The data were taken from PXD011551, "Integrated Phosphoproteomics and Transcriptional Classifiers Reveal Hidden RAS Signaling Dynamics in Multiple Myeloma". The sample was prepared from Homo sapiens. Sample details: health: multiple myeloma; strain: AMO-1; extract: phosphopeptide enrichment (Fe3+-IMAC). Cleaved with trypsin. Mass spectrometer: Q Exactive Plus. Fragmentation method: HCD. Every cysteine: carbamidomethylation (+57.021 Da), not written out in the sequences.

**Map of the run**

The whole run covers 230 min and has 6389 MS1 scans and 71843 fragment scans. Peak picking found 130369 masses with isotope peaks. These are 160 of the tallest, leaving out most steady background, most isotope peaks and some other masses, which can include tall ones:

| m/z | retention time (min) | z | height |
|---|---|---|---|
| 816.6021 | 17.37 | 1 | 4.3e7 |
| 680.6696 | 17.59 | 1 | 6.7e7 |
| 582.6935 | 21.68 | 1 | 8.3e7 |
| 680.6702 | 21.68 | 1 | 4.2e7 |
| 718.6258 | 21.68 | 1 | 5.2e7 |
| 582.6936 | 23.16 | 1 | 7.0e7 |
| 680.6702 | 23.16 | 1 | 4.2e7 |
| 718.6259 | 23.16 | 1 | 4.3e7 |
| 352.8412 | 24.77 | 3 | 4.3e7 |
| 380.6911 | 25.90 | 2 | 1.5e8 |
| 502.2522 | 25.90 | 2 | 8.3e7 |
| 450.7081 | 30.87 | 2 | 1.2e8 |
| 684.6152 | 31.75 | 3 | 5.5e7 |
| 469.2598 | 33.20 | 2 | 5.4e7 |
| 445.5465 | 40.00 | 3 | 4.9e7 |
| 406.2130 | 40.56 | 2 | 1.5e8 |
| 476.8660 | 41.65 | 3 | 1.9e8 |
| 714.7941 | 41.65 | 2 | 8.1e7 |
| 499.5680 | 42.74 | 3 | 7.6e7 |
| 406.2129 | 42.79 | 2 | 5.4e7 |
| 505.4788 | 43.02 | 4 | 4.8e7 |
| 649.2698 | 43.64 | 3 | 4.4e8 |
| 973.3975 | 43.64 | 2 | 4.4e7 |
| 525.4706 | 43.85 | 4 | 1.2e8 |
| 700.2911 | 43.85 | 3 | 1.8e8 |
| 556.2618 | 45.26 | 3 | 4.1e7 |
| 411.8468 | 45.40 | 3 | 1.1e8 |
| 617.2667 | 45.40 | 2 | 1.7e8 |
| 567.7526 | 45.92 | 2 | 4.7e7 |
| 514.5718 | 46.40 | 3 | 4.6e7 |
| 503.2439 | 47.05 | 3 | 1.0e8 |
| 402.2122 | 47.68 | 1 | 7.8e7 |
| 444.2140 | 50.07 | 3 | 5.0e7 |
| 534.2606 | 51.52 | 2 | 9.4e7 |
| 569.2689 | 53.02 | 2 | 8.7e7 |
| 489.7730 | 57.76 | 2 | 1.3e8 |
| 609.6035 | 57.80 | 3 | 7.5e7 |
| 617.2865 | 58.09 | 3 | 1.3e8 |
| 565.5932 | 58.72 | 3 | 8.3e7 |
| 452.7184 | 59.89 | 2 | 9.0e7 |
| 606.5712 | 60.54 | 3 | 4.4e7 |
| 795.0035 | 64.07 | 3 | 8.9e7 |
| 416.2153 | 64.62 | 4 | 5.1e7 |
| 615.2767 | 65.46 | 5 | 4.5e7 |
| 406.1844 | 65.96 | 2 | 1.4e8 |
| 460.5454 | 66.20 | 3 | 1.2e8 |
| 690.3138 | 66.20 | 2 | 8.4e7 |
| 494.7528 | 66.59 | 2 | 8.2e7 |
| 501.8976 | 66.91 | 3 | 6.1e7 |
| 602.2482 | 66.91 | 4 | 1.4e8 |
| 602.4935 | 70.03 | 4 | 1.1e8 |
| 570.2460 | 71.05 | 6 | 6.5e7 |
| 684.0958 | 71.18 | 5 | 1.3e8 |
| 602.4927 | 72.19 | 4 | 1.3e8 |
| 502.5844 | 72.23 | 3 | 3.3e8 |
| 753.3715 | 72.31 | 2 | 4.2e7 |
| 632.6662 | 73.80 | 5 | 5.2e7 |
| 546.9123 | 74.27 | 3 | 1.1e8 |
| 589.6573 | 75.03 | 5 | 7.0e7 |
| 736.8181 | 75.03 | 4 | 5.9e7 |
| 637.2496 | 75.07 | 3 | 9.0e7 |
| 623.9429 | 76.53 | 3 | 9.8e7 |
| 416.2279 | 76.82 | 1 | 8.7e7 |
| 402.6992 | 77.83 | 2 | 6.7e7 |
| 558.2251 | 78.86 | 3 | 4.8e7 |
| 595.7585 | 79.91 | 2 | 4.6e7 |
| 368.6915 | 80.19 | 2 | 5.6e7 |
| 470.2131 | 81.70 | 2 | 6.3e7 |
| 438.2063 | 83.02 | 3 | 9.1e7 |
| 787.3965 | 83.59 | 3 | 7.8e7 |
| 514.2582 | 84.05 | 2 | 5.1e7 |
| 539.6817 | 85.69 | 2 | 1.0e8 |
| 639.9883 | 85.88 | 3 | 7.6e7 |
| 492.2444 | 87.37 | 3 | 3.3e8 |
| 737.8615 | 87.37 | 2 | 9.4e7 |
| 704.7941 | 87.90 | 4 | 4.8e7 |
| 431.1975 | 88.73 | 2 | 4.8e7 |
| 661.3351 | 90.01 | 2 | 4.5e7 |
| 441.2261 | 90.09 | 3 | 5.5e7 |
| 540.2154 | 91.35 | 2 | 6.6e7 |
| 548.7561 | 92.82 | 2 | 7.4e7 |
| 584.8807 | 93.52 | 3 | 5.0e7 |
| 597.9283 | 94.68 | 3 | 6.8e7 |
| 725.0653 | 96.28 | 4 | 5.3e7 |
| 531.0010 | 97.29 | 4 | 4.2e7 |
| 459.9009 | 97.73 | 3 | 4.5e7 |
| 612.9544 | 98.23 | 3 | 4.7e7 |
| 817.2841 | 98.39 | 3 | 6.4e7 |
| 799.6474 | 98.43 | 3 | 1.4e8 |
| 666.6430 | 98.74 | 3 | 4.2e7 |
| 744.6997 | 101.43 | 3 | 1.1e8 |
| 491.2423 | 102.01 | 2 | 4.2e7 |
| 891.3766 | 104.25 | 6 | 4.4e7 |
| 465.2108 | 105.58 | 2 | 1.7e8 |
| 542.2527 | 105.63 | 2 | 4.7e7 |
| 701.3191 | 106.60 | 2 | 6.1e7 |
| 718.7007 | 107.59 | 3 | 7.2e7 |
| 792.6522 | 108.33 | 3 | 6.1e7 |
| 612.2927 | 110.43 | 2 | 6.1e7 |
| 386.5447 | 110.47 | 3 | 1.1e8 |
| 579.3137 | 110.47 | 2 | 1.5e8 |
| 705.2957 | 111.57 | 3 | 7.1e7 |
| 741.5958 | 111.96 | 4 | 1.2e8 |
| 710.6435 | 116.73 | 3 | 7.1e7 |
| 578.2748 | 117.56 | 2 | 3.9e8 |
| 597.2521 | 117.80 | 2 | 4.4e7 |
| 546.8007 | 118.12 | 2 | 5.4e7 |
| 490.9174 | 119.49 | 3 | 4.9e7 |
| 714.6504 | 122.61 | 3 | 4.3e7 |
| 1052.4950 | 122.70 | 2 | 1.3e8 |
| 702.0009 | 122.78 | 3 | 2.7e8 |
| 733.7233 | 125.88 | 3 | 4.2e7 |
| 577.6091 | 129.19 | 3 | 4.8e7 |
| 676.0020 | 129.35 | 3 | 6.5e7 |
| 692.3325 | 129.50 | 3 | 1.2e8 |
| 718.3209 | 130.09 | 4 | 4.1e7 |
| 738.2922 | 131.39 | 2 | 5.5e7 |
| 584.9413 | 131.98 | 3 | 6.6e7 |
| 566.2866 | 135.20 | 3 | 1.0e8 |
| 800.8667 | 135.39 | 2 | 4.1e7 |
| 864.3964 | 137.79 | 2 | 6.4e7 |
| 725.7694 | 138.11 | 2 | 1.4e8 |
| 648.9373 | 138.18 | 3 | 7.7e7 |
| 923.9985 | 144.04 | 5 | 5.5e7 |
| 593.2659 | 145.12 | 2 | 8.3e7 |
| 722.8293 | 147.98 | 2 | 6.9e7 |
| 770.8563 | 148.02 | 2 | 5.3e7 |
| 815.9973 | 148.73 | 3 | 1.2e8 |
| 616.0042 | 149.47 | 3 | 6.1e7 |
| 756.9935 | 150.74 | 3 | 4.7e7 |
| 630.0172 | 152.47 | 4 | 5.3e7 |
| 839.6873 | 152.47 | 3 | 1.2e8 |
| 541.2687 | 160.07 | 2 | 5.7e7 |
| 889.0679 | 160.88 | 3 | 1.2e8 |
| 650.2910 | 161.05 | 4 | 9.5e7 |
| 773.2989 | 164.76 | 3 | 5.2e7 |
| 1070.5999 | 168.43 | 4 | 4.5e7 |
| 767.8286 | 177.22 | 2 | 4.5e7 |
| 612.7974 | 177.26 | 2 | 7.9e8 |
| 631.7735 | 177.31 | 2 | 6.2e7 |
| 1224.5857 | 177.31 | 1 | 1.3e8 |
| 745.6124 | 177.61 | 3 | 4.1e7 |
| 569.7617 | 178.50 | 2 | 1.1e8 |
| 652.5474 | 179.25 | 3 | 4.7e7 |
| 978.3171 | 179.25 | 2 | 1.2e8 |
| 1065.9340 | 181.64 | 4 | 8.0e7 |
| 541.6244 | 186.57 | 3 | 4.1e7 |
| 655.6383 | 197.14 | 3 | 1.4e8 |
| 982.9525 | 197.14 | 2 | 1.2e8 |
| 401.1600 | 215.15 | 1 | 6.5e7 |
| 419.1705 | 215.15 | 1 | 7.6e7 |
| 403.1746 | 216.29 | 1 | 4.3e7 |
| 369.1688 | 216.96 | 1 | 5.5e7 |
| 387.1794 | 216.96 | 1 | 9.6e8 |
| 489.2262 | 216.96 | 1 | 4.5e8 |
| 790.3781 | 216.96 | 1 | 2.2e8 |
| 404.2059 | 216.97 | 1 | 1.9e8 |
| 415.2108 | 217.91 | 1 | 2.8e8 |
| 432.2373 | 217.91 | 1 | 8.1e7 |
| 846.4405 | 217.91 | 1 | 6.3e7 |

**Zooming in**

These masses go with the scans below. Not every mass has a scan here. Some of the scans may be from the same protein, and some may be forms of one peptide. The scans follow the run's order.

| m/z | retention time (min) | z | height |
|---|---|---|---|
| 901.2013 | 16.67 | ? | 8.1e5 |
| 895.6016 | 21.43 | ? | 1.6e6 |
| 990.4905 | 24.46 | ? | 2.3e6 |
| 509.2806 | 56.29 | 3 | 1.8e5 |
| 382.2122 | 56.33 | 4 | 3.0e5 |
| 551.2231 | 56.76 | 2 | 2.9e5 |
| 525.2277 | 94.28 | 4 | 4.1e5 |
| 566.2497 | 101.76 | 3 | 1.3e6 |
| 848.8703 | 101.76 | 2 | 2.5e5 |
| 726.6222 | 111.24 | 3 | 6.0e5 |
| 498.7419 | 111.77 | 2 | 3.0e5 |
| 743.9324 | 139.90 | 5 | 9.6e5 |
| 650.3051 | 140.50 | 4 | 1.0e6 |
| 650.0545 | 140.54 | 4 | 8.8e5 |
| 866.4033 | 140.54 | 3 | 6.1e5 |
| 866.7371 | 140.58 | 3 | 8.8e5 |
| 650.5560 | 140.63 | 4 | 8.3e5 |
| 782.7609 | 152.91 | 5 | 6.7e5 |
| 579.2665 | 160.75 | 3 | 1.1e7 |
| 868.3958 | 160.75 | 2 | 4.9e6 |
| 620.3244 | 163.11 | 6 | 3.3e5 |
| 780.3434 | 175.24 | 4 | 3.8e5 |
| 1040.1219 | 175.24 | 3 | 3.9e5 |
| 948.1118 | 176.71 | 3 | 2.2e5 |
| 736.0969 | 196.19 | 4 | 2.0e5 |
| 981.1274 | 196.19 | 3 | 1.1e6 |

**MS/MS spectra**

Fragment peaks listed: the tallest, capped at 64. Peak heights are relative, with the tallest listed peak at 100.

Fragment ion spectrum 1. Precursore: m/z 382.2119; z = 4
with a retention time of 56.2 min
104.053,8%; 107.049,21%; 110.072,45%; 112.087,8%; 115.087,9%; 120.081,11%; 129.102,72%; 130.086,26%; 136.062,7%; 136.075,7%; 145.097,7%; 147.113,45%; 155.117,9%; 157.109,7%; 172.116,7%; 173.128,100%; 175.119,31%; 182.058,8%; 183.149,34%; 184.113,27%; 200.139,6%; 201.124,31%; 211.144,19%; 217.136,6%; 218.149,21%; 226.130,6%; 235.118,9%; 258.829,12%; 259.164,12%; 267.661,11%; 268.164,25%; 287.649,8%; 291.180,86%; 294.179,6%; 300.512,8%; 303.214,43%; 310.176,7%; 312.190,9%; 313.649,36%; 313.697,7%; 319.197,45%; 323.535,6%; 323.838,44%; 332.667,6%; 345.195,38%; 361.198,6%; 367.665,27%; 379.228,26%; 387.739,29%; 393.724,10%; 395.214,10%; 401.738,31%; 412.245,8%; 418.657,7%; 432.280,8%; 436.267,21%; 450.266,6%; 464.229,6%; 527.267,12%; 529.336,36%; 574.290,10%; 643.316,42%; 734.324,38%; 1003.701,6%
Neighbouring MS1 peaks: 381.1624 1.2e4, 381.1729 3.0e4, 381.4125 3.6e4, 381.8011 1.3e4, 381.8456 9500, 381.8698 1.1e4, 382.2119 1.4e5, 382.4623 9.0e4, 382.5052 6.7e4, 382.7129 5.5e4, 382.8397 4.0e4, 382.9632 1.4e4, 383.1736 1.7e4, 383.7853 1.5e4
Best hit: RTHS[Phospho]KPLPPLTAK (0.95)
From: Inner nuclear membrane protein Man1 (LEMD3, Q9Y2U8)
Ions assigned:
imm H 110.072
imm R-17 112.087
y1-18 129.102
y1-17 130.086
y1 147.113
y2-18 200.139
y2-17 201.124
y2 218.149
internal-PLT-18 294.179
internal-PLT 312.190
y6^2+ 313.697
y3 319.197
b6-98^2+ 345.195
b3 395.214
b7-98^2+ 401.738
y4 432.280
b8-98^2+ 450.266
y5 529.336

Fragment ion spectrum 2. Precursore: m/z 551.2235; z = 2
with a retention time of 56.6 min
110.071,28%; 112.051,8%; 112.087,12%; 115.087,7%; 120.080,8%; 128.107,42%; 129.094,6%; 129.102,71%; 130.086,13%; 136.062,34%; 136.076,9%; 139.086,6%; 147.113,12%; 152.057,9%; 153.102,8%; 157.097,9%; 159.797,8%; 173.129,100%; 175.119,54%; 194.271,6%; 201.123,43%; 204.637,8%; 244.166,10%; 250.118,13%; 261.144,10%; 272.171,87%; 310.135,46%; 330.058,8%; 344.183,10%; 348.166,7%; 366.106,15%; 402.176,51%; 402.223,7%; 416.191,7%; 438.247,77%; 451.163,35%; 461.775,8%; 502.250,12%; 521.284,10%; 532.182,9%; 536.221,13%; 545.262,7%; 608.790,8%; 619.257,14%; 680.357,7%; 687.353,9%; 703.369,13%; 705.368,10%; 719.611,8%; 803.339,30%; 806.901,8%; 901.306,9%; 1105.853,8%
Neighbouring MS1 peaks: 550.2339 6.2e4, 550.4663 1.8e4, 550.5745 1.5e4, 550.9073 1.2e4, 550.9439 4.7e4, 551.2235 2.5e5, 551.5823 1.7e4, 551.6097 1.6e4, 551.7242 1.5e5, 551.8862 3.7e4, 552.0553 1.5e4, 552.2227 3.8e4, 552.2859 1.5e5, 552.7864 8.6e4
Best hit: VTPST[Phospho]PS[Phospho]PR (0.95)
From: Runt-related transcription factor 3 (RUNX3, Q13761)
Ions assigned:
imm R-17 112.087
a2 173.129
y1 175.119
b2 201.123
y2 272.171
y5-98^2+ 310.135
internal-PST[Phospho] 366.106
y7-98^2+ 402.176
y4-98 438.247
y7^2+ 451.163
y4 536.221
y5-98 619.257
y7-98 803.339

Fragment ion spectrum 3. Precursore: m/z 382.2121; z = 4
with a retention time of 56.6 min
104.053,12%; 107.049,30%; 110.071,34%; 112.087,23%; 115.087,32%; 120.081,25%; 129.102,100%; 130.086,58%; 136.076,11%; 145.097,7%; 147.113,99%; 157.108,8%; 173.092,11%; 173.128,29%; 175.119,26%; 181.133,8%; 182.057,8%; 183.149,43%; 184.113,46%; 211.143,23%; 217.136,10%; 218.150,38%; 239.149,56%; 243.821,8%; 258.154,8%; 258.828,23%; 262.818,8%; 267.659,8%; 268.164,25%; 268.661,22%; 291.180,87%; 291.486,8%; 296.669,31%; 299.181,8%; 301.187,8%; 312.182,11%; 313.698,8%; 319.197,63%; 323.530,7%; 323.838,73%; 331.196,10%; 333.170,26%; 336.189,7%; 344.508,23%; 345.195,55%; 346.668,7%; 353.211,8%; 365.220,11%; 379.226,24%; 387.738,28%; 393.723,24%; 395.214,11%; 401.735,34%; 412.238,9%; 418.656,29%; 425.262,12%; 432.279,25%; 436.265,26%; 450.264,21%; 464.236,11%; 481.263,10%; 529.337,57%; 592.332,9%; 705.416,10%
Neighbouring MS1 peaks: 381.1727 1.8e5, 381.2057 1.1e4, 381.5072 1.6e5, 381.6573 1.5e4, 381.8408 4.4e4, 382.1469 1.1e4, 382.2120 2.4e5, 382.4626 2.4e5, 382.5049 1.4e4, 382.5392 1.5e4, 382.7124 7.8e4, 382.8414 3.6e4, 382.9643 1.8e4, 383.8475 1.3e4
Same precursor as scan 1 and at about the same time. The peaks in common include that scan's b3, y1, y2, y3, y4, y5 and y6^2+.
Best hit: RTHS[Phospho]KPLPPLTAK (0.98)
From: Inner nuclear membrane protein Man1 (LEMD3, Q9Y2U8)
Ions assigned:
imm H 110.071
imm R-17 112.087
y1-18 129.102
y1-17 130.086
y1 147.113
y2 218.150
b2 258.154
b5-98^2+ 296.669
y3-18 301.187
y6^2+ 313.698
y3 319.197
b8^3+ 333.170
b6-98^2+ 345.195
b3 395.214
b7-98^2+ 401.735
y4 432.279
b8-98^2+ 450.264
b4-98 464.236
y5 529.337
b5-98 592.332

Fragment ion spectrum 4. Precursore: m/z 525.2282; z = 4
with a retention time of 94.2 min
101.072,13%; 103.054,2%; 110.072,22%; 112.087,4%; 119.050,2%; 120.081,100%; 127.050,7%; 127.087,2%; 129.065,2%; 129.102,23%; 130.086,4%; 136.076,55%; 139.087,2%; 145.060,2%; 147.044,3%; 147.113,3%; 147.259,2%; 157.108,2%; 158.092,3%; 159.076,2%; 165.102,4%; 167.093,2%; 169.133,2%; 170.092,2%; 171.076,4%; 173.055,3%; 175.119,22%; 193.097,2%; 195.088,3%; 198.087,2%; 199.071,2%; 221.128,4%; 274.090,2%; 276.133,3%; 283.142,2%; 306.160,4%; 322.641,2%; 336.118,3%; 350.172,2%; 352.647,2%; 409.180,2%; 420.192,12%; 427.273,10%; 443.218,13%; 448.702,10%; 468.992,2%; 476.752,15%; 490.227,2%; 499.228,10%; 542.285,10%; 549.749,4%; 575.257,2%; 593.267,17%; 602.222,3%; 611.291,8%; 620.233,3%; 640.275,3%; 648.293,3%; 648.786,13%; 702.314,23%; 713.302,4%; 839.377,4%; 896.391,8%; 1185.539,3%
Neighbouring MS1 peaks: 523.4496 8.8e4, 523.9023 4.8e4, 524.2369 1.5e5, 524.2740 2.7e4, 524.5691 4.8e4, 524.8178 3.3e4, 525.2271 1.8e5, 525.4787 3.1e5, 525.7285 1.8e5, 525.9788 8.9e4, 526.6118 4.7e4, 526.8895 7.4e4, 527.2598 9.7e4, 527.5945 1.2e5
Best hit: YGDGGSTFQSTTGHCVHMR (0.99)
From: Heterogeneous nuclear ribonucleoprotein H (HNRNPH1, P31943)
Ions assigned:
imm Q 101.072
imm H 110.072
imm R-17 112.087
imm F 120.081
internal-GS-18 127.050
imm Y 136.076
internal-GS 145.060
y1-18 157.108
y1-17 158.092
internal-TG 159.076
internal-GH-28 167.093
internal-GD 173.055
y1 175.119
a2 193.097
internal-GH 195.088
internal-FQ 276.133
y2 306.160
b3 336.118
y6^2+ 420.192
y3 443.218
y7^2+ 448.702
y8-18^2+ 490.227
y8^2+ 499.228
y4 542.285
y9^2+ 549.749
y10^2+ 593.267
b7-18 620.233
y11-18^2+ 648.293
y11-17^2+ 648.786
y5 702.314
y6 839.377
y7 896.391
y10 1185.539

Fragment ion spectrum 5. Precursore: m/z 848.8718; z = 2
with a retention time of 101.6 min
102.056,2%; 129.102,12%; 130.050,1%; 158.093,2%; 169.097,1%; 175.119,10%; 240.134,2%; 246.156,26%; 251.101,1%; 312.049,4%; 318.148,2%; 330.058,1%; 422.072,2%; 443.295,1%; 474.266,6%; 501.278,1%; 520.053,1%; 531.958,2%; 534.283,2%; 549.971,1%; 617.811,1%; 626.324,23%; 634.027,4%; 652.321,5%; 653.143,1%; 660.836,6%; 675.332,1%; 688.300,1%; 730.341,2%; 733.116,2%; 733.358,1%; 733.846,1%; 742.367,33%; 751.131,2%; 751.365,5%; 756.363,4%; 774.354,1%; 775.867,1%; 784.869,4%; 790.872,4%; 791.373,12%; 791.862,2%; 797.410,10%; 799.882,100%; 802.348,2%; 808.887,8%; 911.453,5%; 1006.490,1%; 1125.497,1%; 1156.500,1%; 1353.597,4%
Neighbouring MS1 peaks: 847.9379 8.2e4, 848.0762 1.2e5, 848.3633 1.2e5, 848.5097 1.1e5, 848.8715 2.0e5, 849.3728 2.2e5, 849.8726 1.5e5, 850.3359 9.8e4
Best hit: DYS[Phospho]PSRNPPEVEAR (0.98)
From: Fibrosin-1-like protein (FBRSL1, Q9HCM7)
Ions assigned:
imm E 102.056
y1-17 158.093
y1 175.119
y2 246.156
a2 251.101
y4 474.266
y9^2+ 534.283
y11-17^2+ 617.811
y11^2+ 626.324
y12-98^2+ 660.836
b6-98 688.300
y13-98^2+ 742.367
y7 797.410
parent-98^2+ 799.882
b7-98 802.348
y8 911.453
b10-98 1125.497
b12-98 1353.597

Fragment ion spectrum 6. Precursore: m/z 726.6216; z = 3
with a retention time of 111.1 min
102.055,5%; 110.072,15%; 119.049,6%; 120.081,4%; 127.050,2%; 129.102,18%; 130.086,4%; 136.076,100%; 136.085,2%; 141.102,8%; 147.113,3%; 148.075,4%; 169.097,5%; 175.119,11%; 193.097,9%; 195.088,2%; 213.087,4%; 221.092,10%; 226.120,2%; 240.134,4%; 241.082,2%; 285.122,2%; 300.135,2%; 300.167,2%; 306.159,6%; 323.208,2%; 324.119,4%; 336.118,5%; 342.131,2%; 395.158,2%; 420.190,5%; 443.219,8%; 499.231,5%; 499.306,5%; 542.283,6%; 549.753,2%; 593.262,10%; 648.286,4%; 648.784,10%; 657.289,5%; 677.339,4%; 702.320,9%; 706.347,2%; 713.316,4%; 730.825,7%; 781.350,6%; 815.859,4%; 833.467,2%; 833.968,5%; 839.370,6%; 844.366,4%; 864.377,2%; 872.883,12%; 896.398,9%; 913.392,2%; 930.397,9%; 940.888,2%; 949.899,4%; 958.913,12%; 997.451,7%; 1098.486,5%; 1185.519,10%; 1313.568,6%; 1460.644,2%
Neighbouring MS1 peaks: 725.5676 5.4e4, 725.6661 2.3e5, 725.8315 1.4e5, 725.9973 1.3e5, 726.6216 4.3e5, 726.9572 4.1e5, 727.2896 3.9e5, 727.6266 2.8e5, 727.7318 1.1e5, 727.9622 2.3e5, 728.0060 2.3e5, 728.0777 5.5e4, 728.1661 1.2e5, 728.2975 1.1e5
Relative to scan 4, this peptide measures about 79.96 Da heavier. Shared peaks include scan 4's y5, y6, y6^2+, y7, y8^2+, y9^2+, y10 and y10^2+.
Best hit: YGDGGS[Phospho]TFQSTTGHCVHMR (0.98)
From: Heterogeneous nuclear ribonucleoprotein H (HNRNPH1, P31943)
Ions assigned:
imm H 110.072
imm F 120.081
imm Y 136.076
y1 175.119
a2 193.097
internal-GH 195.088
b2 221.092
y2 306.159
b3 336.118
y6^2+ 420.190
y3 443.219
y8^2+ 499.231
y4 542.283
y9^2+ 549.753
y10^2+ 593.262
y11-18^2+ 648.286
y11-17^2+ 648.784
y11^2+ 657.289
y5 702.320
y12^2+ 730.825
y13^2+ 781.350
y14-98^2+ 815.859
y6 839.370
y15-98^2+ 844.366
y16-98^2+ 872.883
y7 896.398
y17-98^2+ 930.397
y18-98^2+ 958.913
y8 997.451
y9 1098.486
y10 1185.519
y11 1313.568
y12 1460.644

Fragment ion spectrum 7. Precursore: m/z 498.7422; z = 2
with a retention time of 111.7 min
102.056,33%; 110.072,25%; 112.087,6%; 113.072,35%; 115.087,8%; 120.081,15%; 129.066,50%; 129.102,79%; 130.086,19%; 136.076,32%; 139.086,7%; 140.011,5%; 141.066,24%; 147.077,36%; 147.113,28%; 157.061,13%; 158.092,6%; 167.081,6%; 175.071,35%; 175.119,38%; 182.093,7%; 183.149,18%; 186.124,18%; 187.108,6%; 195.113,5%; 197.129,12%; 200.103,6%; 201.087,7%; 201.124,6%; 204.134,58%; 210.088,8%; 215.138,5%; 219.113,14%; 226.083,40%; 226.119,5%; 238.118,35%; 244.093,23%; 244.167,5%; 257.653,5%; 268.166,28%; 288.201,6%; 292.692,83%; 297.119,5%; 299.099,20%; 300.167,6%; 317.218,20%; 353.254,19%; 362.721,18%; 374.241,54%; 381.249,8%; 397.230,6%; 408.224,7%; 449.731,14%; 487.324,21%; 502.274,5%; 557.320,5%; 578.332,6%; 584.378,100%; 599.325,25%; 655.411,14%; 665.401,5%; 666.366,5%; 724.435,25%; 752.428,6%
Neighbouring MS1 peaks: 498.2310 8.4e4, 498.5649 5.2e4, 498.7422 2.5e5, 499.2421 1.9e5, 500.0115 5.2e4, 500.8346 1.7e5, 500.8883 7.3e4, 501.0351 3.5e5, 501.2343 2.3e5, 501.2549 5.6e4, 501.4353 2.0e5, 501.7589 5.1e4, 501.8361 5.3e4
Best hit: SSS[Phospho]APLGLGK (0.95)
From: Fibrosin-1-like protein (FBRSL1, Q9HCM7)
Ions assigned:
y1-18 129.102
y1-17 130.086
a2 147.077
y1 147.113
b2-18 157.061
b2 175.071
y2-18 186.124
y2-17 187.108
y2 204.134
b3-98 244.093
y5^2+ 244.167
internal-PLG 268.166
y6^2+ 292.692
y3 317.218
y8-98^2+ 362.721
y4 374.241
internal-PLGL 381.249
y5 487.324
y6 584.378
y7 655.411
y8-98 724.435

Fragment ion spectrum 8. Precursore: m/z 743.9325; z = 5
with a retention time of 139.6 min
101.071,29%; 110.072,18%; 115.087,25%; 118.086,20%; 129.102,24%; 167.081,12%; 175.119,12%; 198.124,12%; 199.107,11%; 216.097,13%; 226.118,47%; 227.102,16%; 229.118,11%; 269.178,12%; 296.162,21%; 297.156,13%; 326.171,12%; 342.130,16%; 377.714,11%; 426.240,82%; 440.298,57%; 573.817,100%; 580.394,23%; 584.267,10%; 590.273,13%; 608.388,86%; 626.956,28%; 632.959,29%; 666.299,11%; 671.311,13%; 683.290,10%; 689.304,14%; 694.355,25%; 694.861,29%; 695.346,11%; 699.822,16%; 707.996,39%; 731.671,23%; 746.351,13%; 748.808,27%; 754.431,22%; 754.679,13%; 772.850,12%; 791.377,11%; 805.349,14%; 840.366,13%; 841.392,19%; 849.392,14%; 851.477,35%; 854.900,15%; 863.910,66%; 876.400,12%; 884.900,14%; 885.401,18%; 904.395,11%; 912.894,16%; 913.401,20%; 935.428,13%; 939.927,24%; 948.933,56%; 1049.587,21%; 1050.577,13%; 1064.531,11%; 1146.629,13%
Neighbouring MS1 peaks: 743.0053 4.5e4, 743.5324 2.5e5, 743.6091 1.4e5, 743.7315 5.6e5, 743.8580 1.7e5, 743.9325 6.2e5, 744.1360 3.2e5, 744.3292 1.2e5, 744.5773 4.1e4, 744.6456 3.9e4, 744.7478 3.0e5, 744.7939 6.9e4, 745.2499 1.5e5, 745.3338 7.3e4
Best hit: RLLGPAPEDDGGHNDHSQPQASQDQDSHTLS[Phospho]PQV at M+2 (0.70) / RLLGPAPEDDGGHNDHSQPQASQDQDS[Phospho]HTLSPQV at M+2 (0.10) / RLLGPAPEDDGGHNDHSQPQAS[Phospho]QDQDSHTLSPQV at M+2 (0.05)
From: Zinc finger protein 592 (ZNF592, Q92610)
Ions assigned (top candidate):
imm Q 101.071
imm H 110.072
y1 118.086
internal-GPA 226.118
y2-17 229.118
b5^2+ 269.178
internal-PQA 297.156
y3-17 326.171
internal-PED 342.130
b4 440.298
a6 580.394
b17^3+ 590.273
b6 608.388
b18^3+ 632.959
b20^3+ 707.996
b21^3+ 731.671
b15^2+ 772.850
b16^2+ 841.392
b17-17^2+ 876.400
b17^2+ 884.900
b17^2+ iso1 885.401
b18-18^2+ 939.927
b18^2+ 948.933
b10 1064.531

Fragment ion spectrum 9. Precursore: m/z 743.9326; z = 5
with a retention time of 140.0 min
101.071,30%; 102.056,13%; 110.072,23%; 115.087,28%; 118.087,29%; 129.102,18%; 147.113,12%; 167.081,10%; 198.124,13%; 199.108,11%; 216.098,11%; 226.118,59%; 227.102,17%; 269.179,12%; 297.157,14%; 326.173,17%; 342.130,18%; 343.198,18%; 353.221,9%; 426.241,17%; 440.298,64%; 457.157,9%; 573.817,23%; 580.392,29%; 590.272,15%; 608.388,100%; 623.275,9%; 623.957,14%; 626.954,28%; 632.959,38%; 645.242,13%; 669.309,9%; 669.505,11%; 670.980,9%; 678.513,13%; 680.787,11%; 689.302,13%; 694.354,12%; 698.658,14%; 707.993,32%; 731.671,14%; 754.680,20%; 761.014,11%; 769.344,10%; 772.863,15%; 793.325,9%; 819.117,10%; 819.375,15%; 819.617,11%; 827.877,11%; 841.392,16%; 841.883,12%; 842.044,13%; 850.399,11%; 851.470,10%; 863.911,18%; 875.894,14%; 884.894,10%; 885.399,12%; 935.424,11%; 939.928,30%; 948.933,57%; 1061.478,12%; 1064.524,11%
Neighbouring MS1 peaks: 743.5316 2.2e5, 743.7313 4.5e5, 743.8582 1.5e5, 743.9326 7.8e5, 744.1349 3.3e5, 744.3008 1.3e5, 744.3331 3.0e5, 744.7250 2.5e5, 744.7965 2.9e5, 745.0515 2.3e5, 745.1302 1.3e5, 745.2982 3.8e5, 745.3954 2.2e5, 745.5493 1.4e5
Best hit: RLLGPAPEDDGGHNDHSQPQASQDQDSHTLS[Phospho]PQV at M+2 (0.65) / RLLGPAPEDDGGHNDHSQPQASQDQDS[Phospho]HTLSPQV at M+2 (0.10) / RLLGPAPEDDGGHNDHSQPQAS[Phospho]QDQDSHTLSPQV at M+2 (0.05)
From: Zinc finger protein 592 (ZNF592, Q92610), if the peptide is right
Ions assigned (top candidate):
imm Q 101.071
imm E 102.056
imm H 110.072
y1 118.087
internal-QP-28 198.124
internal-PE-28 199.108
internal-SQ 216.098
internal-QP 226.118
internal-PE 227.102
b5^2+ 269.179
internal-PQA 297.157
y3-17 326.173
internal-PED 342.130
y3 343.198
b7^2+ 353.221
b4 440.298
internal-PEDD 457.157
a6 580.392
b17^3+ 590.272
b6 608.388
y5 623.275
b18^3+ 632.959
b20^3+ 707.993
b21^3+ 731.671
b15^2+ 772.863
b16^2+ 841.392
b17-18^2+ 875.894
b17^2+ 884.894
b17^2+ iso1 885.399
b18-18^2+ 939.928
b18^2+ 948.933
b20^2+ 1061.478
b10 1064.524

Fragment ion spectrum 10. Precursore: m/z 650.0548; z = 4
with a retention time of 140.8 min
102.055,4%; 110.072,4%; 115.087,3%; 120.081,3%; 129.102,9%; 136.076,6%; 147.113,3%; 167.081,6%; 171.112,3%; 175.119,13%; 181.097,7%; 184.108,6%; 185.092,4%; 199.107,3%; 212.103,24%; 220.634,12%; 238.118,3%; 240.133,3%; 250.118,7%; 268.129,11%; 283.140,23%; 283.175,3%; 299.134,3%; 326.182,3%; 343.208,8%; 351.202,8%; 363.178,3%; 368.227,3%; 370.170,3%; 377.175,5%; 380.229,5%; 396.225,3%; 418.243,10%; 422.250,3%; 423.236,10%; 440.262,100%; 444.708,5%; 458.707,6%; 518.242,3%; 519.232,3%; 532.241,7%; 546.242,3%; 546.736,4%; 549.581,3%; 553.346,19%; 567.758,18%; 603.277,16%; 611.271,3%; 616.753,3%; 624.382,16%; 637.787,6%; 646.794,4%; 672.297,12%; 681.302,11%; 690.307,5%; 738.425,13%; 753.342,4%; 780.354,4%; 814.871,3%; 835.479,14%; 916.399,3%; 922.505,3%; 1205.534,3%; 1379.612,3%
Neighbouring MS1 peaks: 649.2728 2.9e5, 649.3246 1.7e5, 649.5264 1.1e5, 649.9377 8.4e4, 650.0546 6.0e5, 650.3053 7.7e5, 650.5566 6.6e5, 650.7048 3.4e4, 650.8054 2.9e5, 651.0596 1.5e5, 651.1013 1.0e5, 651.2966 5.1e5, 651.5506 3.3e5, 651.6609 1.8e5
Best hit: AS[Phospho]PGHSPHYFAASSPTSPNALPPAR (0.55) / ASPGHS[Phospho]PHYFAASSPTSPNALPPAR (0.45)
From: Nuclear pore membrane glycoprotein 210 (NUP210, Q8TEM1)
Ions assigned (top candidate):
imm H 110.072
imm F 120.081
imm Y 136.076
internal-SP-18 167.081
internal-PT-28 171.112
y1 175.119
internal-PT-18 181.097
internal-PN-28 184.108
internal-SP 185.092
internal-PT 199.107
internal-PN 212.103
y4^2+ 220.634
b3-98 238.118
internal-PNA 283.140
internal-SPN 299.134
y3-17 326.182
y3 343.208
internal-SPNA 370.170
b8-98^2+ 377.175
internal-PNAL 396.225
y8^2+ 418.243
y4-18 422.250
y4-17 423.236
y4 440.262
b9-98^2+ 458.707
b6-98 519.232
b10-98^2+ 532.241
y5 553.346
b11-98^2+ 567.758
b12-98^2+ 603.277
b11^2+ 616.753
y6 624.382
b13-98^2+ 646.794
b14-98^2+ 690.307
y7 738.425
b8-98 753.342
y8 835.479
b9-98 916.399
y9 922.505
b14-98 1379.612

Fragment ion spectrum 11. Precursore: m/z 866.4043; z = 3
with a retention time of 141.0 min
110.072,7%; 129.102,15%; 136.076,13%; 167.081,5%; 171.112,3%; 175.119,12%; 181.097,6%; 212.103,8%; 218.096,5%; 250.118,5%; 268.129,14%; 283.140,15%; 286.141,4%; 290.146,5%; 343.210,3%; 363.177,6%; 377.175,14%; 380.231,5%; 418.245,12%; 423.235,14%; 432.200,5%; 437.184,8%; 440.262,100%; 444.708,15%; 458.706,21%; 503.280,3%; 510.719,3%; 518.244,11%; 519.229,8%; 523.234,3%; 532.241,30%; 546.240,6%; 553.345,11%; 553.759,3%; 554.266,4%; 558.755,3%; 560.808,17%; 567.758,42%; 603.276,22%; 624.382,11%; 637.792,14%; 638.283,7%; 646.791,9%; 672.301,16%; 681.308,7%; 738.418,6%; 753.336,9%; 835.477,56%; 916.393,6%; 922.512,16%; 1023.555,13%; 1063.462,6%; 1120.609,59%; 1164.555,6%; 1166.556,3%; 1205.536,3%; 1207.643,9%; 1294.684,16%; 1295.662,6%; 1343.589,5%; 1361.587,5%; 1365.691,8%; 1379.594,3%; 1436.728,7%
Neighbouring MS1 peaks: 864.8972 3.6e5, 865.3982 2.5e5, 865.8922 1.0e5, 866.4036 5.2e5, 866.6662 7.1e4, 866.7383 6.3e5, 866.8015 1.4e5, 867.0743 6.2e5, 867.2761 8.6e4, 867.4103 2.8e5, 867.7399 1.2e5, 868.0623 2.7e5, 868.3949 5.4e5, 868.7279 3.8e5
Best hit: AS[Phospho]PGHSPHYFAASSPTSPNALPPAR (0.60) / ASPGHS[Phospho]PHYFAASSPTSPNALPPAR (0.40)
From: Nuclear pore membrane glycoprotein 210 (NUP210, Q8TEM1)
Ions assigned (top candidate):
imm H 110.072
imm Y 136.076
y1 175.119
internal-PN 212.103
internal-SPT-18 268.129
internal-PNA 283.140
internal-SPT 286.141
y3 343.210
b8-98^2+ 377.175
y8^2+ 418.245
y4-17 423.235
b5-98 432.200
y4 440.262
b9-98^2+ 458.706
y10-18^2+ 503.280
b6-98 519.229
b10-98^2+ 532.241
y5 553.345
y11^2+ 560.808
b11-98^2+ 567.758
b12-98^2+ 603.276
y6 624.382
b13-98^2+ 646.791
y7 738.418
b8-98 753.336
y8 835.477
b9-98 916.393
y9 922.512
y10 1023.555
b10-98 1063.462
y11 1120.609
b12-98 1205.536
y12 1207.643
y13 1294.684
y14 1365.691
b14-98 1379.594
y15 1436.728

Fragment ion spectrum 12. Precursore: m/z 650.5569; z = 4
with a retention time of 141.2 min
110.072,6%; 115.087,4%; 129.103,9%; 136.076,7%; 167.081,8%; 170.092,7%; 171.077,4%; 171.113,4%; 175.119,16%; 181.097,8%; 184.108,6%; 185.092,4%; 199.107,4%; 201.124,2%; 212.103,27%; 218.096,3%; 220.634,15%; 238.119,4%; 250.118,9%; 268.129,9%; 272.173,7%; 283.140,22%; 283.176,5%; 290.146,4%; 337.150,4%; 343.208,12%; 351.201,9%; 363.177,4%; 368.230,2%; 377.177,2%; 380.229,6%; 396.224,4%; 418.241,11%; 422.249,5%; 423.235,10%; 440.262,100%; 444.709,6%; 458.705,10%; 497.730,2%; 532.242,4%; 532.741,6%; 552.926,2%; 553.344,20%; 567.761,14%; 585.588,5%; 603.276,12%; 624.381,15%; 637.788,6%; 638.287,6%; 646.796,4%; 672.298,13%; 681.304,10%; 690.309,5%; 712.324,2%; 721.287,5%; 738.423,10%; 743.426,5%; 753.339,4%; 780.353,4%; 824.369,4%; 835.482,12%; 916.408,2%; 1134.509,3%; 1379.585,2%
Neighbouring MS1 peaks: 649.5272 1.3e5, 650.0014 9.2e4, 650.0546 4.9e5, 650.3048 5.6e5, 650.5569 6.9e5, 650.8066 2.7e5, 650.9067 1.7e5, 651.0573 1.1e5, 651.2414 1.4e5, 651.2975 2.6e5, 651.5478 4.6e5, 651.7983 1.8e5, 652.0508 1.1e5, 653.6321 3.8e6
Best hit: AS[Phospho]PGHSPHYFAASSPTSPNALPPAR at M+2 (0.60) / ASPGHS[Phospho]PHYFAASSPTSPNALPPAR at M+2 (0.40)
From: Nuclear pore membrane glycoprotein 210 (NUP210, Q8TEM1)
Ions assigned (top candidate):
imm H 110.072
imm Y 136.076
internal-SP-18 167.081
internal-PT-28 171.113
y1 175.119
internal-PT-18 181.097
internal-PN-28 184.108
internal-SP 185.092
internal-PT 199.107
internal-PN 212.103
y4^2+ 220.634
b3-98 238.119
internal-PNA 283.140
y3 343.208
b8-98^2+ 377.177
internal-PNAL 396.224
y8^2+ 418.241
y4-18 422.249
y4-17 423.235
y4 440.262
b9-98^2+ 458.705
b10-98^2+ 532.242
b10-98^2+ iso1 532.741
y5 553.344
b11-98^2+ 567.761
b12-98^2+ 603.276
y6 624.381
b13-98^2+ 646.796
b14-98^2+ 690.309
y7 738.423
b8-98 753.339
y8 835.482
b9-98 916.408
b11-98 1134.509

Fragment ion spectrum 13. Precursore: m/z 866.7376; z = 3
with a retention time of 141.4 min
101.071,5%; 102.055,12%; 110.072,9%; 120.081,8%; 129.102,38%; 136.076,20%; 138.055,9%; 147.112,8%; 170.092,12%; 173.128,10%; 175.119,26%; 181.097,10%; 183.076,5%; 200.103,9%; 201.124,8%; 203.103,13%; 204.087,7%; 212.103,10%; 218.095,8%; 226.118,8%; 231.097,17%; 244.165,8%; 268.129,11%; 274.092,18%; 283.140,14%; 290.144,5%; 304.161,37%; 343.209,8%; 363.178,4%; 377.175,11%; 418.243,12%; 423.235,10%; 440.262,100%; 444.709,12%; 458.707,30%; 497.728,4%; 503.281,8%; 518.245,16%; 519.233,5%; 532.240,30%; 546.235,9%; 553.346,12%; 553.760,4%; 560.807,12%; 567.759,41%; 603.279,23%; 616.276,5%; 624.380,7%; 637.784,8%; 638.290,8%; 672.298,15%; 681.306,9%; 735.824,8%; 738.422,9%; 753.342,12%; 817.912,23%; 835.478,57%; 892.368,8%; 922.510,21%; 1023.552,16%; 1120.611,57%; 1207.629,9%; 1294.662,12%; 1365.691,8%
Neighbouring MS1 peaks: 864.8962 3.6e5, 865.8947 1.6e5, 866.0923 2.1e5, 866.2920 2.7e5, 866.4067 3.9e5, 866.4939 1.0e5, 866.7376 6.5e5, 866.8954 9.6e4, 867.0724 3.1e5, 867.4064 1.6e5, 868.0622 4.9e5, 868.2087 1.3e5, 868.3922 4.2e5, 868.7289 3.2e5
Best hit: ASPGHS[Phospho]PHYFAASSPTSPNALPPAR at M+1 (0.65) / AS[Phospho]PGHSPHYFAASSPTSPNALPPAR at M+1 (0.35)
From: Nuclear pore membrane glycoprotein 210 (NUP210, Q8TEM1)
Ions assigned (top candidate):
imm H 110.072
imm F 120.081
imm Y 136.076
y1 175.119
internal-PN 212.103
internal-PNA 283.140
y3 343.209
b8-98^2+ 377.175
y8^2+ 418.243
y4-17 423.235
y4 440.262
b9-98^2+ 458.707
y10-18^2+ 503.281
b6-98 519.233
b10-98^2+ 532.240
y5 553.346
y11^2+ 560.807
b11-98^2+ 567.759
b12-98^2+ 603.279
b7-98 616.276
y6 624.380
y7 738.422
b8-98 753.342
y8 835.478
y9 922.510
y10 1023.552
y11 1120.611
y12 1207.629
y13 1294.662

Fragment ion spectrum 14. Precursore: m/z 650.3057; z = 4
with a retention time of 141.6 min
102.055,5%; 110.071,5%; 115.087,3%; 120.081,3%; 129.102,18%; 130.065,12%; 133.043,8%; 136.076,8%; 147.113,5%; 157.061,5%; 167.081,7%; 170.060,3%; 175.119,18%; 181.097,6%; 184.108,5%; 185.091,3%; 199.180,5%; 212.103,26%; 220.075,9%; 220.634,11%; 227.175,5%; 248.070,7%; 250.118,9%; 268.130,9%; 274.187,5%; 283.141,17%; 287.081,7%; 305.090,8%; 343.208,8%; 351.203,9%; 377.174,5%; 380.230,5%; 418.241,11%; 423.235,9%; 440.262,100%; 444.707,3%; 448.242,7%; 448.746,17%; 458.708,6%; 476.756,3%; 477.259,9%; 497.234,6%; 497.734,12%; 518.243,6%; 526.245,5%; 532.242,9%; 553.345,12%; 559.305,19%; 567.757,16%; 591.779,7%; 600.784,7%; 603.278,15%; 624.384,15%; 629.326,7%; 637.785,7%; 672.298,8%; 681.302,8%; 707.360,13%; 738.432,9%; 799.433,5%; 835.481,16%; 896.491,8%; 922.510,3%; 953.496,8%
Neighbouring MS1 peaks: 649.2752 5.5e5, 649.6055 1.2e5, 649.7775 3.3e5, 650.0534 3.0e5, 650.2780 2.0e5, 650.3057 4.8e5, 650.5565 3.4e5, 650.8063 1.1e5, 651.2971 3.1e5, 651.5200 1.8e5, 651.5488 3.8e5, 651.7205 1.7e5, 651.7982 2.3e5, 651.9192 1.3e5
Best hit: ASPGHS[Phospho]PHYFAASSPTSPNALPPAR at M+1 (0.50) / AS[Phospho]PGHSPHYFAASSPTSPNALPPAR at M+1 (0.50)
From: Nuclear pore membrane glycoprotein 210 (NUP210, Q8TEM1)
Ions assigned (top candidate):
imm H 110.071
imm F 120.081
imm Y 136.076
internal-SP-18 167.081
y1 175.119
internal-PN-28 184.108
internal-SP 185.091
internal-PN 212.103
y4^2+ 220.634
internal-PNA 283.141
y3 343.208
b8-98^2+ 377.174
y8^2+ 418.241
y4-17 423.235
y4 440.262
b9-98^2+ 458.708
internal-PTSPN 497.234
b10-98^2+ 532.242
y5 553.345
b11-98^2+ 567.757
b12-98^2+ 603.278
y6 624.384
y7 738.432
y8 835.481
y9 922.510

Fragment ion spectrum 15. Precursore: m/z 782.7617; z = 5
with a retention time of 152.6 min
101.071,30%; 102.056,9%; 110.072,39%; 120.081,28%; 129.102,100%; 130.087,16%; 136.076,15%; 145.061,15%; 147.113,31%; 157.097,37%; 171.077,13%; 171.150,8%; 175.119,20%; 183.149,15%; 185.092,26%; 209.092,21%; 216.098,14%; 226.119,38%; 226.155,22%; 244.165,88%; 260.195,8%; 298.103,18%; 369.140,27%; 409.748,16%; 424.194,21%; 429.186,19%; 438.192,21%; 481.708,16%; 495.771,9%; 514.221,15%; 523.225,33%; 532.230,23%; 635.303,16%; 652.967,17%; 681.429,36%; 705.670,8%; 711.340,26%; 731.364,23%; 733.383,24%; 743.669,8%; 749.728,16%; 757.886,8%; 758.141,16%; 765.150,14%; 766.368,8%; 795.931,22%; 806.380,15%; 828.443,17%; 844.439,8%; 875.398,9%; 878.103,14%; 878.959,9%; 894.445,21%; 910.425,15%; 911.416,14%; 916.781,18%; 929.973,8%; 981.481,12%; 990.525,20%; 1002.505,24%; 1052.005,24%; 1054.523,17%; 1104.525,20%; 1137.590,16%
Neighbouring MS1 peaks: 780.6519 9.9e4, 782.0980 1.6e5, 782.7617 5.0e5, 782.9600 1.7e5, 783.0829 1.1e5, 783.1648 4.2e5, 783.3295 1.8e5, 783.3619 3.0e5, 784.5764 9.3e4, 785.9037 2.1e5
Best hit: SPQNSHSHSTPSSSVRPNS[Phospho]PS[Phospho]PTALAFGDHPIVQPK at M+1 (0.20) / SPQNSHSHST[Phospho]PSSSVRPNSPS[Phospho]PTALAFGDHPIVQPK at M+1 (0.15) / SPQNSHSHST[Phospho]PSSSVRPNS[Phospho]PSPTALAFGDHPIVQPK at M+1 (0.05) / SPQNSHSHSTPS[Phospho]SSVRPNSPS[Phospho]PTALAFGDHPIVQPK at M+1 (0.05)
From: Serine/threonine-protein kinase tousled-like 1 (TLK1, Q9UKI8), if the peptide is right
Ions assigned (top candidate):
imm Q 101.071
imm H 110.072
imm F 120.081
y1-18 129.102
y1-17 130.087
y1 147.113
a2 157.097
b2 185.092
y2-18 226.155
y2 244.165
y7^2+ 409.748
b8-18^2+ 429.186
b8^2+ 438.192
b9^2+ 481.708
y9^2+ 495.771
b5 514.221
b10-18^2+ 523.225
b10^2+ 532.230
y6 681.429
y35^5+ 765.150
y15^2+ 795.931
y9 990.525
y10 1137.590

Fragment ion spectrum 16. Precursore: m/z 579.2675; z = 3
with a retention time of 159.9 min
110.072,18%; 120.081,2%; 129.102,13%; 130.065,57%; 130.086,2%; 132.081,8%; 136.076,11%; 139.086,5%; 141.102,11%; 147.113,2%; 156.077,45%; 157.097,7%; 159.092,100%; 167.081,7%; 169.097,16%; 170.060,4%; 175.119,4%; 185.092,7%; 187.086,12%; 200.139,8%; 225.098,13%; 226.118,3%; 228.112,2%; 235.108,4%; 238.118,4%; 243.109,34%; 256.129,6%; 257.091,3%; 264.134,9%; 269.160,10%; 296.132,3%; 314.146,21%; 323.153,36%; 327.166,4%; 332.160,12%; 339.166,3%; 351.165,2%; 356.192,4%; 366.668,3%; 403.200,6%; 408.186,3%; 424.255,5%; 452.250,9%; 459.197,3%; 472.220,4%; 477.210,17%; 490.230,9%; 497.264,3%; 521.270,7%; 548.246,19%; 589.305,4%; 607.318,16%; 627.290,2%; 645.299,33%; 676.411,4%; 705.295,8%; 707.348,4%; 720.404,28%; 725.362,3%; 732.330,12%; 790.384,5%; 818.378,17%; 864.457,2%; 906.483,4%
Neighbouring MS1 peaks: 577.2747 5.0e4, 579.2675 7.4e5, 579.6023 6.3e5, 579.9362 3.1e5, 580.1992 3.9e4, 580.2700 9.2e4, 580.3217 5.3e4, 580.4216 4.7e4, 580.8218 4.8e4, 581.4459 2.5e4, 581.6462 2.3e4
Best hit: KAS[Phospho]PPSGLWSPAYASH (0.90) / KASPPS[Phospho]GLWSPAYASH (0.05)
From: Nuclear pore membrane glycoprotein 210 (NUP210, Q8TEM1)
Ions assigned (top candidate):
imm H 110.072
imm Y 136.076
internal-PA-28 141.102
y1 156.077
internal-PS-28 157.097
imm W 159.092
internal-PS-18 167.081
internal-PA 169.097
internal-PS 185.092
b2 200.139
y2-18 225.098
internal-AY 235.108
internal-SPA-18 238.118
y2 243.109
internal-SPA 256.129
b3-98 269.160
y3-18 296.132
y3 314.146
y6^2+ 323.153
internal-PAY 332.160
internal-PPSG 339.166
y7^2+ 366.668
internal-PAYA 403.200
internal-PPSGL 452.250
y4-18 459.197
y4 477.210
internal-PAYAS 490.230
b10-98^2+ 497.264
y5 548.246
b7-98 607.318
y6-18 627.290
y6 645.299
b7 705.295
b8-98 720.404
y7 732.330
a8 790.384
b8 818.378
b9-98 906.483

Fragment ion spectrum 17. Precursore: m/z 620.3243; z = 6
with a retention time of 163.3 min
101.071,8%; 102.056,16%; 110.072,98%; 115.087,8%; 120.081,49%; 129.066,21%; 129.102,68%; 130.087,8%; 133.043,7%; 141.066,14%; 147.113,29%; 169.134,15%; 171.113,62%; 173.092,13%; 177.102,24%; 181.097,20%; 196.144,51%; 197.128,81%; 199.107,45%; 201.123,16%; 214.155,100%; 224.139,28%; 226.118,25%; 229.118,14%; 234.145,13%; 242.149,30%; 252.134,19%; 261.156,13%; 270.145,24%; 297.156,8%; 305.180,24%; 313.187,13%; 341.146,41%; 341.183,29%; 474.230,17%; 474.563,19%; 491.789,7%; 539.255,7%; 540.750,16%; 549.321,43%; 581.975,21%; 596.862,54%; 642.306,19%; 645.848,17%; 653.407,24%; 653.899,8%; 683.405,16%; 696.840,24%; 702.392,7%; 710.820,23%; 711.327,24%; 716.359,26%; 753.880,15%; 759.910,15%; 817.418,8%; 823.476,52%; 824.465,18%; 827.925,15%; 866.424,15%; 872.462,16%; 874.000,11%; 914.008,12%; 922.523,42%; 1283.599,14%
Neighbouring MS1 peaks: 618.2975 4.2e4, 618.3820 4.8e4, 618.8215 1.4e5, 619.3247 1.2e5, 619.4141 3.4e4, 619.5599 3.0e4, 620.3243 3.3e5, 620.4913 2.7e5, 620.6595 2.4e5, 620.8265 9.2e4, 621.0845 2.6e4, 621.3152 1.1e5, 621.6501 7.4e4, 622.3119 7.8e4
Best hit: QLPTAAPDKTEVTGDHIPTPQDLPQRKPS[Phospho]LVASK at M+1 (0.90)
From: cAMP-regulated phosphoprotein 19 (ARPP19, P56211)
Ions assigned:
a1 101.071
imm E 102.056
imm H 110.072
y1-18 129.102
y1-17 130.087
y1 147.113
a2 214.155
b2-18 224.139
y2 234.145
b2 242.149
internal-PTA-18 252.134
internal-PTA 270.145
y3 305.180
internal-PQD 341.146
internal-PDK 341.183
y15^3+ 581.975
y11-98^2+ 596.862
y11^2+ 645.848
y12-98^2+ 653.407
y7-98 683.405
y12^2+ 702.392
b15-18^2+ 753.880
y13^2+ 759.910
y15-98^2+ 823.476
y15^2+ 872.462
y16-98^2+ 874.000
y17-98^2+ 922.523

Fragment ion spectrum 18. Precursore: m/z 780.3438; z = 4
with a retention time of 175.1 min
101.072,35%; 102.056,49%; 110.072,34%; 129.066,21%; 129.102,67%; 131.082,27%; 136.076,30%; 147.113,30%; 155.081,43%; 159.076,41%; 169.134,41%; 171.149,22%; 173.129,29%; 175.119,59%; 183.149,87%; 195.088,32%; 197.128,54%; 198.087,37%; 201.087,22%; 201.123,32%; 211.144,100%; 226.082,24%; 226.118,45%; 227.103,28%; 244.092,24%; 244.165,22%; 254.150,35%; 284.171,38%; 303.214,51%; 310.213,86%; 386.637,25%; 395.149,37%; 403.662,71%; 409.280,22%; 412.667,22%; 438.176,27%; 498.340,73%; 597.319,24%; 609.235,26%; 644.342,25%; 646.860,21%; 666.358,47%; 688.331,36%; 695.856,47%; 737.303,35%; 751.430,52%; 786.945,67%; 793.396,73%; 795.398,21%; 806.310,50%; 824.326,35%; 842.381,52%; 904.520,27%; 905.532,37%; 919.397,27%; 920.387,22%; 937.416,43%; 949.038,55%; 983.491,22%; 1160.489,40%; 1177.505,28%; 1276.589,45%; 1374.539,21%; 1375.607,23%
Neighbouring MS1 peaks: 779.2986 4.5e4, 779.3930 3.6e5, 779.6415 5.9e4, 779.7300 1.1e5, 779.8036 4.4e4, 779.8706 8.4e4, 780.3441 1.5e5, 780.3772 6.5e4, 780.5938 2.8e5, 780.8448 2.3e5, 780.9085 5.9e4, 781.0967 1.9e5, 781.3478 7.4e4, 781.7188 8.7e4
Best hit: GHNEGNQSLISAEPIVVS[Phospho]S[Phospho]DEEGPVEHK (0.85)
From: Sentrin-specific protease 7 (SENP7, Q9BQF6)
Ions assigned:
imm Q 101.072
imm E 102.056
imm H 110.072
y1-18 129.102
y1 147.113
b2 195.088
internal-GPV 254.150
y2 284.171
internal-PIV 310.213
b8-18^2+ 403.662
internal-PIVV 409.280
b8^2+ 412.667
b4 438.176
b6 609.235
y6 666.358
b7 737.303
y7 795.398
b8-18 806.310
b8 824.326
y15-98^2+ 842.381
b9-18 919.397
b9-17 920.387
b9 937.416
y12-98 1374.539

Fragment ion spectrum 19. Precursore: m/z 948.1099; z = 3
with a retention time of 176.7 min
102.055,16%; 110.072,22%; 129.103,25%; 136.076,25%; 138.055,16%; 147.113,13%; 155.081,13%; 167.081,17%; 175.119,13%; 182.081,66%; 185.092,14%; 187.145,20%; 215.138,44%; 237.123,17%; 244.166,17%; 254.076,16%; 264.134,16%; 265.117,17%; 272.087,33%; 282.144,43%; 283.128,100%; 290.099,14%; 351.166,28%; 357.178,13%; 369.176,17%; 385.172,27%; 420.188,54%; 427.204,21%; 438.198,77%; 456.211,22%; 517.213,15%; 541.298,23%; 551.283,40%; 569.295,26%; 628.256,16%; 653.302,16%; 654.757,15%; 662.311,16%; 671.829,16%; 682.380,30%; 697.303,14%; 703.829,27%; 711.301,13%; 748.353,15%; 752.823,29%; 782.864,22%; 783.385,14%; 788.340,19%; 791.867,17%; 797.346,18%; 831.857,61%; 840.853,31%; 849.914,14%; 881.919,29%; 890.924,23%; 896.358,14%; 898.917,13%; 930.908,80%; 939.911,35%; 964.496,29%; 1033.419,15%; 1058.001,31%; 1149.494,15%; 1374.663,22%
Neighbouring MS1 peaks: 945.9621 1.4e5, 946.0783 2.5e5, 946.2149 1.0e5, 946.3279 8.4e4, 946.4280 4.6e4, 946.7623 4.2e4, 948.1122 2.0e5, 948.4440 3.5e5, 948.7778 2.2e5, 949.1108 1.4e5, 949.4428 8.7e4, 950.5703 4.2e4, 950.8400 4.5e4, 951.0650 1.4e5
Best hit: RSNS[Phospho]SGNLHM[Oxidation]AGLTASPTPPSSSIITY (0.40) / RS[Phospho]NSSGNLHM[Oxidation]AGLTASPTPPSSSIITY (0.35) / RSNSS[Phospho]GNLHM[Oxidation]AGLTASPTPPSSSIITY (0.15)
From: Serine/threonine-protein kinase tousled-like 1 (TLK1, Q9UKI8)
Ions assigned (top candidate):
imm H 110.072
imm Y 136.076
internal-SP-18 167.081
y1 182.081
internal-SP 185.092
internal-LT-28 187.145
internal-LT 215.138
internal-PPS-18 264.134
y2-18 265.117
internal-PPS 282.144
y2 283.128
internal-TASP 357.178
internal-PPSS 369.176
b4-98 427.204
internal-PPSSS 456.211
b9^2+ 517.213
internal-PPSSSI 569.295
b12^2+ 654.757
b13-98^2+ 662.311
b13^2+ 711.301
b15-98^2+ 748.353
b14-18^2+ 752.823
b15-18^2+ 788.340
b16-98^2+ 791.867
b15^2+ 797.346
b16-18^2+ 831.857
b16^2+ 840.853
b18-98^2+ 890.924
b8 896.358
b18-18^2+ 930.908
b18^2+ 939.911
y9 964.496
b9 1033.419

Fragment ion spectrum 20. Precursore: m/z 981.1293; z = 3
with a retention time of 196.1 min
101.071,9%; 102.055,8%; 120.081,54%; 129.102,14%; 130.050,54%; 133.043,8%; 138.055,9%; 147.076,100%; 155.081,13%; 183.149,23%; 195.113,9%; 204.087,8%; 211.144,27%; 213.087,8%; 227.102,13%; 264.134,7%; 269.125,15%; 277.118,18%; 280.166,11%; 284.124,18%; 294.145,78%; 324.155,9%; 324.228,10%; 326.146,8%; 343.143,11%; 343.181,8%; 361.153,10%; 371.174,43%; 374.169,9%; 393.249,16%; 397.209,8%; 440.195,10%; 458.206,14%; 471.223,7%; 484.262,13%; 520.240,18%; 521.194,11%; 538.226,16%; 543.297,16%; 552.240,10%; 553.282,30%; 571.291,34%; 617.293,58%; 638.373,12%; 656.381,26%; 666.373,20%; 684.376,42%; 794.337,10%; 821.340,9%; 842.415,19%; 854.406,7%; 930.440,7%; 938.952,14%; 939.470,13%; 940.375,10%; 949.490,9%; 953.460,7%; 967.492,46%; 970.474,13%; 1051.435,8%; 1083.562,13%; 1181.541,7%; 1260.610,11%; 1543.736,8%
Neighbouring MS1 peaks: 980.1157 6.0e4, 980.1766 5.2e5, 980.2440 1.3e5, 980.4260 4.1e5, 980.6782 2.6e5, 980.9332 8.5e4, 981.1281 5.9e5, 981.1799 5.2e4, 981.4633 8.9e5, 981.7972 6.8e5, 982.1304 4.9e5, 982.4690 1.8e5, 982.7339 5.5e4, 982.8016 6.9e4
Best hit: LPLCSLPGEPGNGPDQQLQRS[Phospho]PPEFQ (0.99)
From: Ataxin-7-like protein 3B (ATXN7L3B, Q96GX2)
Ions assigned:
imm Q 101.071
imm E 102.055
imm F 120.081
y1-17 130.050
imm C(cam) 133.043
y1 147.076
internal-PG 155.081
a2 183.149
internal-PP 195.113
b2 211.144
internal-PD 213.087
internal-EP 227.102
internal-PGN 269.125
y2-17 277.118
internal-PGE 284.124
y2 294.145
internal-PPE 324.155
b3 324.228
internal-PGNG 326.146
internal-LCS-18 343.143
internal-LCS 361.153
internal-PLC 371.174
internal-PEF 374.169
internal-LPGE 397.209
internal-PLCS 458.206
internal-PPEF 471.223
b4 484.262
y4 520.240
internal-PGNGPD 538.226
a5 543.297
internal-PGEPGN 552.240
b5-18 553.282
b5 571.291
y5 617.293
a6 656.381
b6 684.376
y7-98 842.415
y17-98^2+ 938.952
b9-18 949.490
b9 967.492
y8-98 970.474
y9-98 1083.562
y9 1181.541

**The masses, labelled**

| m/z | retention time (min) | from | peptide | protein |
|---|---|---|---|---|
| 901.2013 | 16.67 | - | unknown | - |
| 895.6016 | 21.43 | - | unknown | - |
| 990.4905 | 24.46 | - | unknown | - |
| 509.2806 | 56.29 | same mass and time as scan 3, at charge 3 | RTHS[Phospho]KPLPPLTAK | LEMD3 |
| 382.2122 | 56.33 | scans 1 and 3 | RTHS[Phospho]KPLPPLTAK | LEMD3 |
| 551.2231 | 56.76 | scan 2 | VTPST[Phospho]PS[Phospho]PR | RUNX3 |
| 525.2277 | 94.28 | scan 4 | YGDGGSTFQSTTGHCVHMR | HNRNPH1 |
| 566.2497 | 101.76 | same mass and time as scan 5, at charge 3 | DYS[Phospho]PSRNPPEVEAR | FBRSL1 |
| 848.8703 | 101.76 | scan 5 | DYS[Phospho]PSRNPPEVEAR | FBRSL1 |
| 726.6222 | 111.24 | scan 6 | YGDGGS[Phospho]TFQSTTGHCVHMR | HNRNPH1 |
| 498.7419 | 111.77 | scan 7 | SSS[Phospho]APLGLGK | FBRSL1 |
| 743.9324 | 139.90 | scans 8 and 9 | RLLGPAPEDDGGHNDHSQPQASQDQDSHTLS[Phospho]PQV at M+2 (site uncertain) | ZNF592 |
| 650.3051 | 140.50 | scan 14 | ASPGHS[Phospho]PHYFAASSPTSPNALPPAR at M+1 (site uncertain) | NUP210 |
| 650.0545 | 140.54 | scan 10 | AS[Phospho]PGHSPHYFAASSPTSPNALPPAR (site uncertain) | NUP210 |
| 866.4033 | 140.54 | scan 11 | AS[Phospho]PGHSPHYFAASSPTSPNALPPAR (site uncertain) | NUP210 |
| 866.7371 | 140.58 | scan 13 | ASPGHS[Phospho]PHYFAASSPTSPNALPPAR at M+1 (site uncertain) | NUP210 |
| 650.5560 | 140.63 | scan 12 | AS[Phospho]PGHSPHYFAASSPTSPNALPPAR at M+2 (site uncertain) | NUP210 |
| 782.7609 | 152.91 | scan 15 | SPQNSHSHSTPSSSVRPNS[Phospho]PS[Phospho]PTALAFGDHPIVQPK at M+1 (only a guess) | TLK1, if the peptide is right |
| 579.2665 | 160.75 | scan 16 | KAS[Phospho]PPSGLWSPAYASH (site uncertain) | NUP210 |
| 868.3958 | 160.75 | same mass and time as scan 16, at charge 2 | KAS[Phospho]PPSGLWSPAYASH (site uncertain) | NUP210 |
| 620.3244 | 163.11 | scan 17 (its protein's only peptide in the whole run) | QLPTAAPDKTEVTGDHIPTPQDLPQRKPS[Phospho]LVASK at M+1 | ARPP19 (rests on one peptide) |
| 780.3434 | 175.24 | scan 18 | GHNEGNQSLISAEPIVVS[Phospho]S[Phospho]DEEGPVEHK | SENP7 |
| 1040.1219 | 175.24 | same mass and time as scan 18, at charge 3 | GHNEGNQSLISAEPIVVS[Phospho]S[Phospho]DEEGPVEHK | SENP7 |
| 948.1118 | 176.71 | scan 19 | RSNS[Phospho]SGNLHM[Oxidation]AGLTASPTPPSSSIITY (site uncertain) | TLK1 |
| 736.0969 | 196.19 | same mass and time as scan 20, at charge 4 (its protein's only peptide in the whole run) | LPLCSLPGEPGNGPDQQLQRS[Phospho]PPEFQ | ATXN7L3B (rests on one peptide) |
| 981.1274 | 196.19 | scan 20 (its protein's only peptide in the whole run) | LPLCSLPGEPGNGPDQQLQRS[Phospho]PPEFQ | ATXN7L3B (rests on one peptide) |

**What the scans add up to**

- Scans 5 and 7: 2 peptides of Fibrosin-1-like protein (FBRSL1, Q9HCM7). These scans cover residues 338-347 and 1032-1045 of its 1045 residues.
- Scans 10, 11, 12, 13, 14 and 16: 2 peptides of Nuclear pore membrane glycoprotein 210 (NUP210, Q8TEM1). These scans cover residues 1847-1887 of its 1887 residues.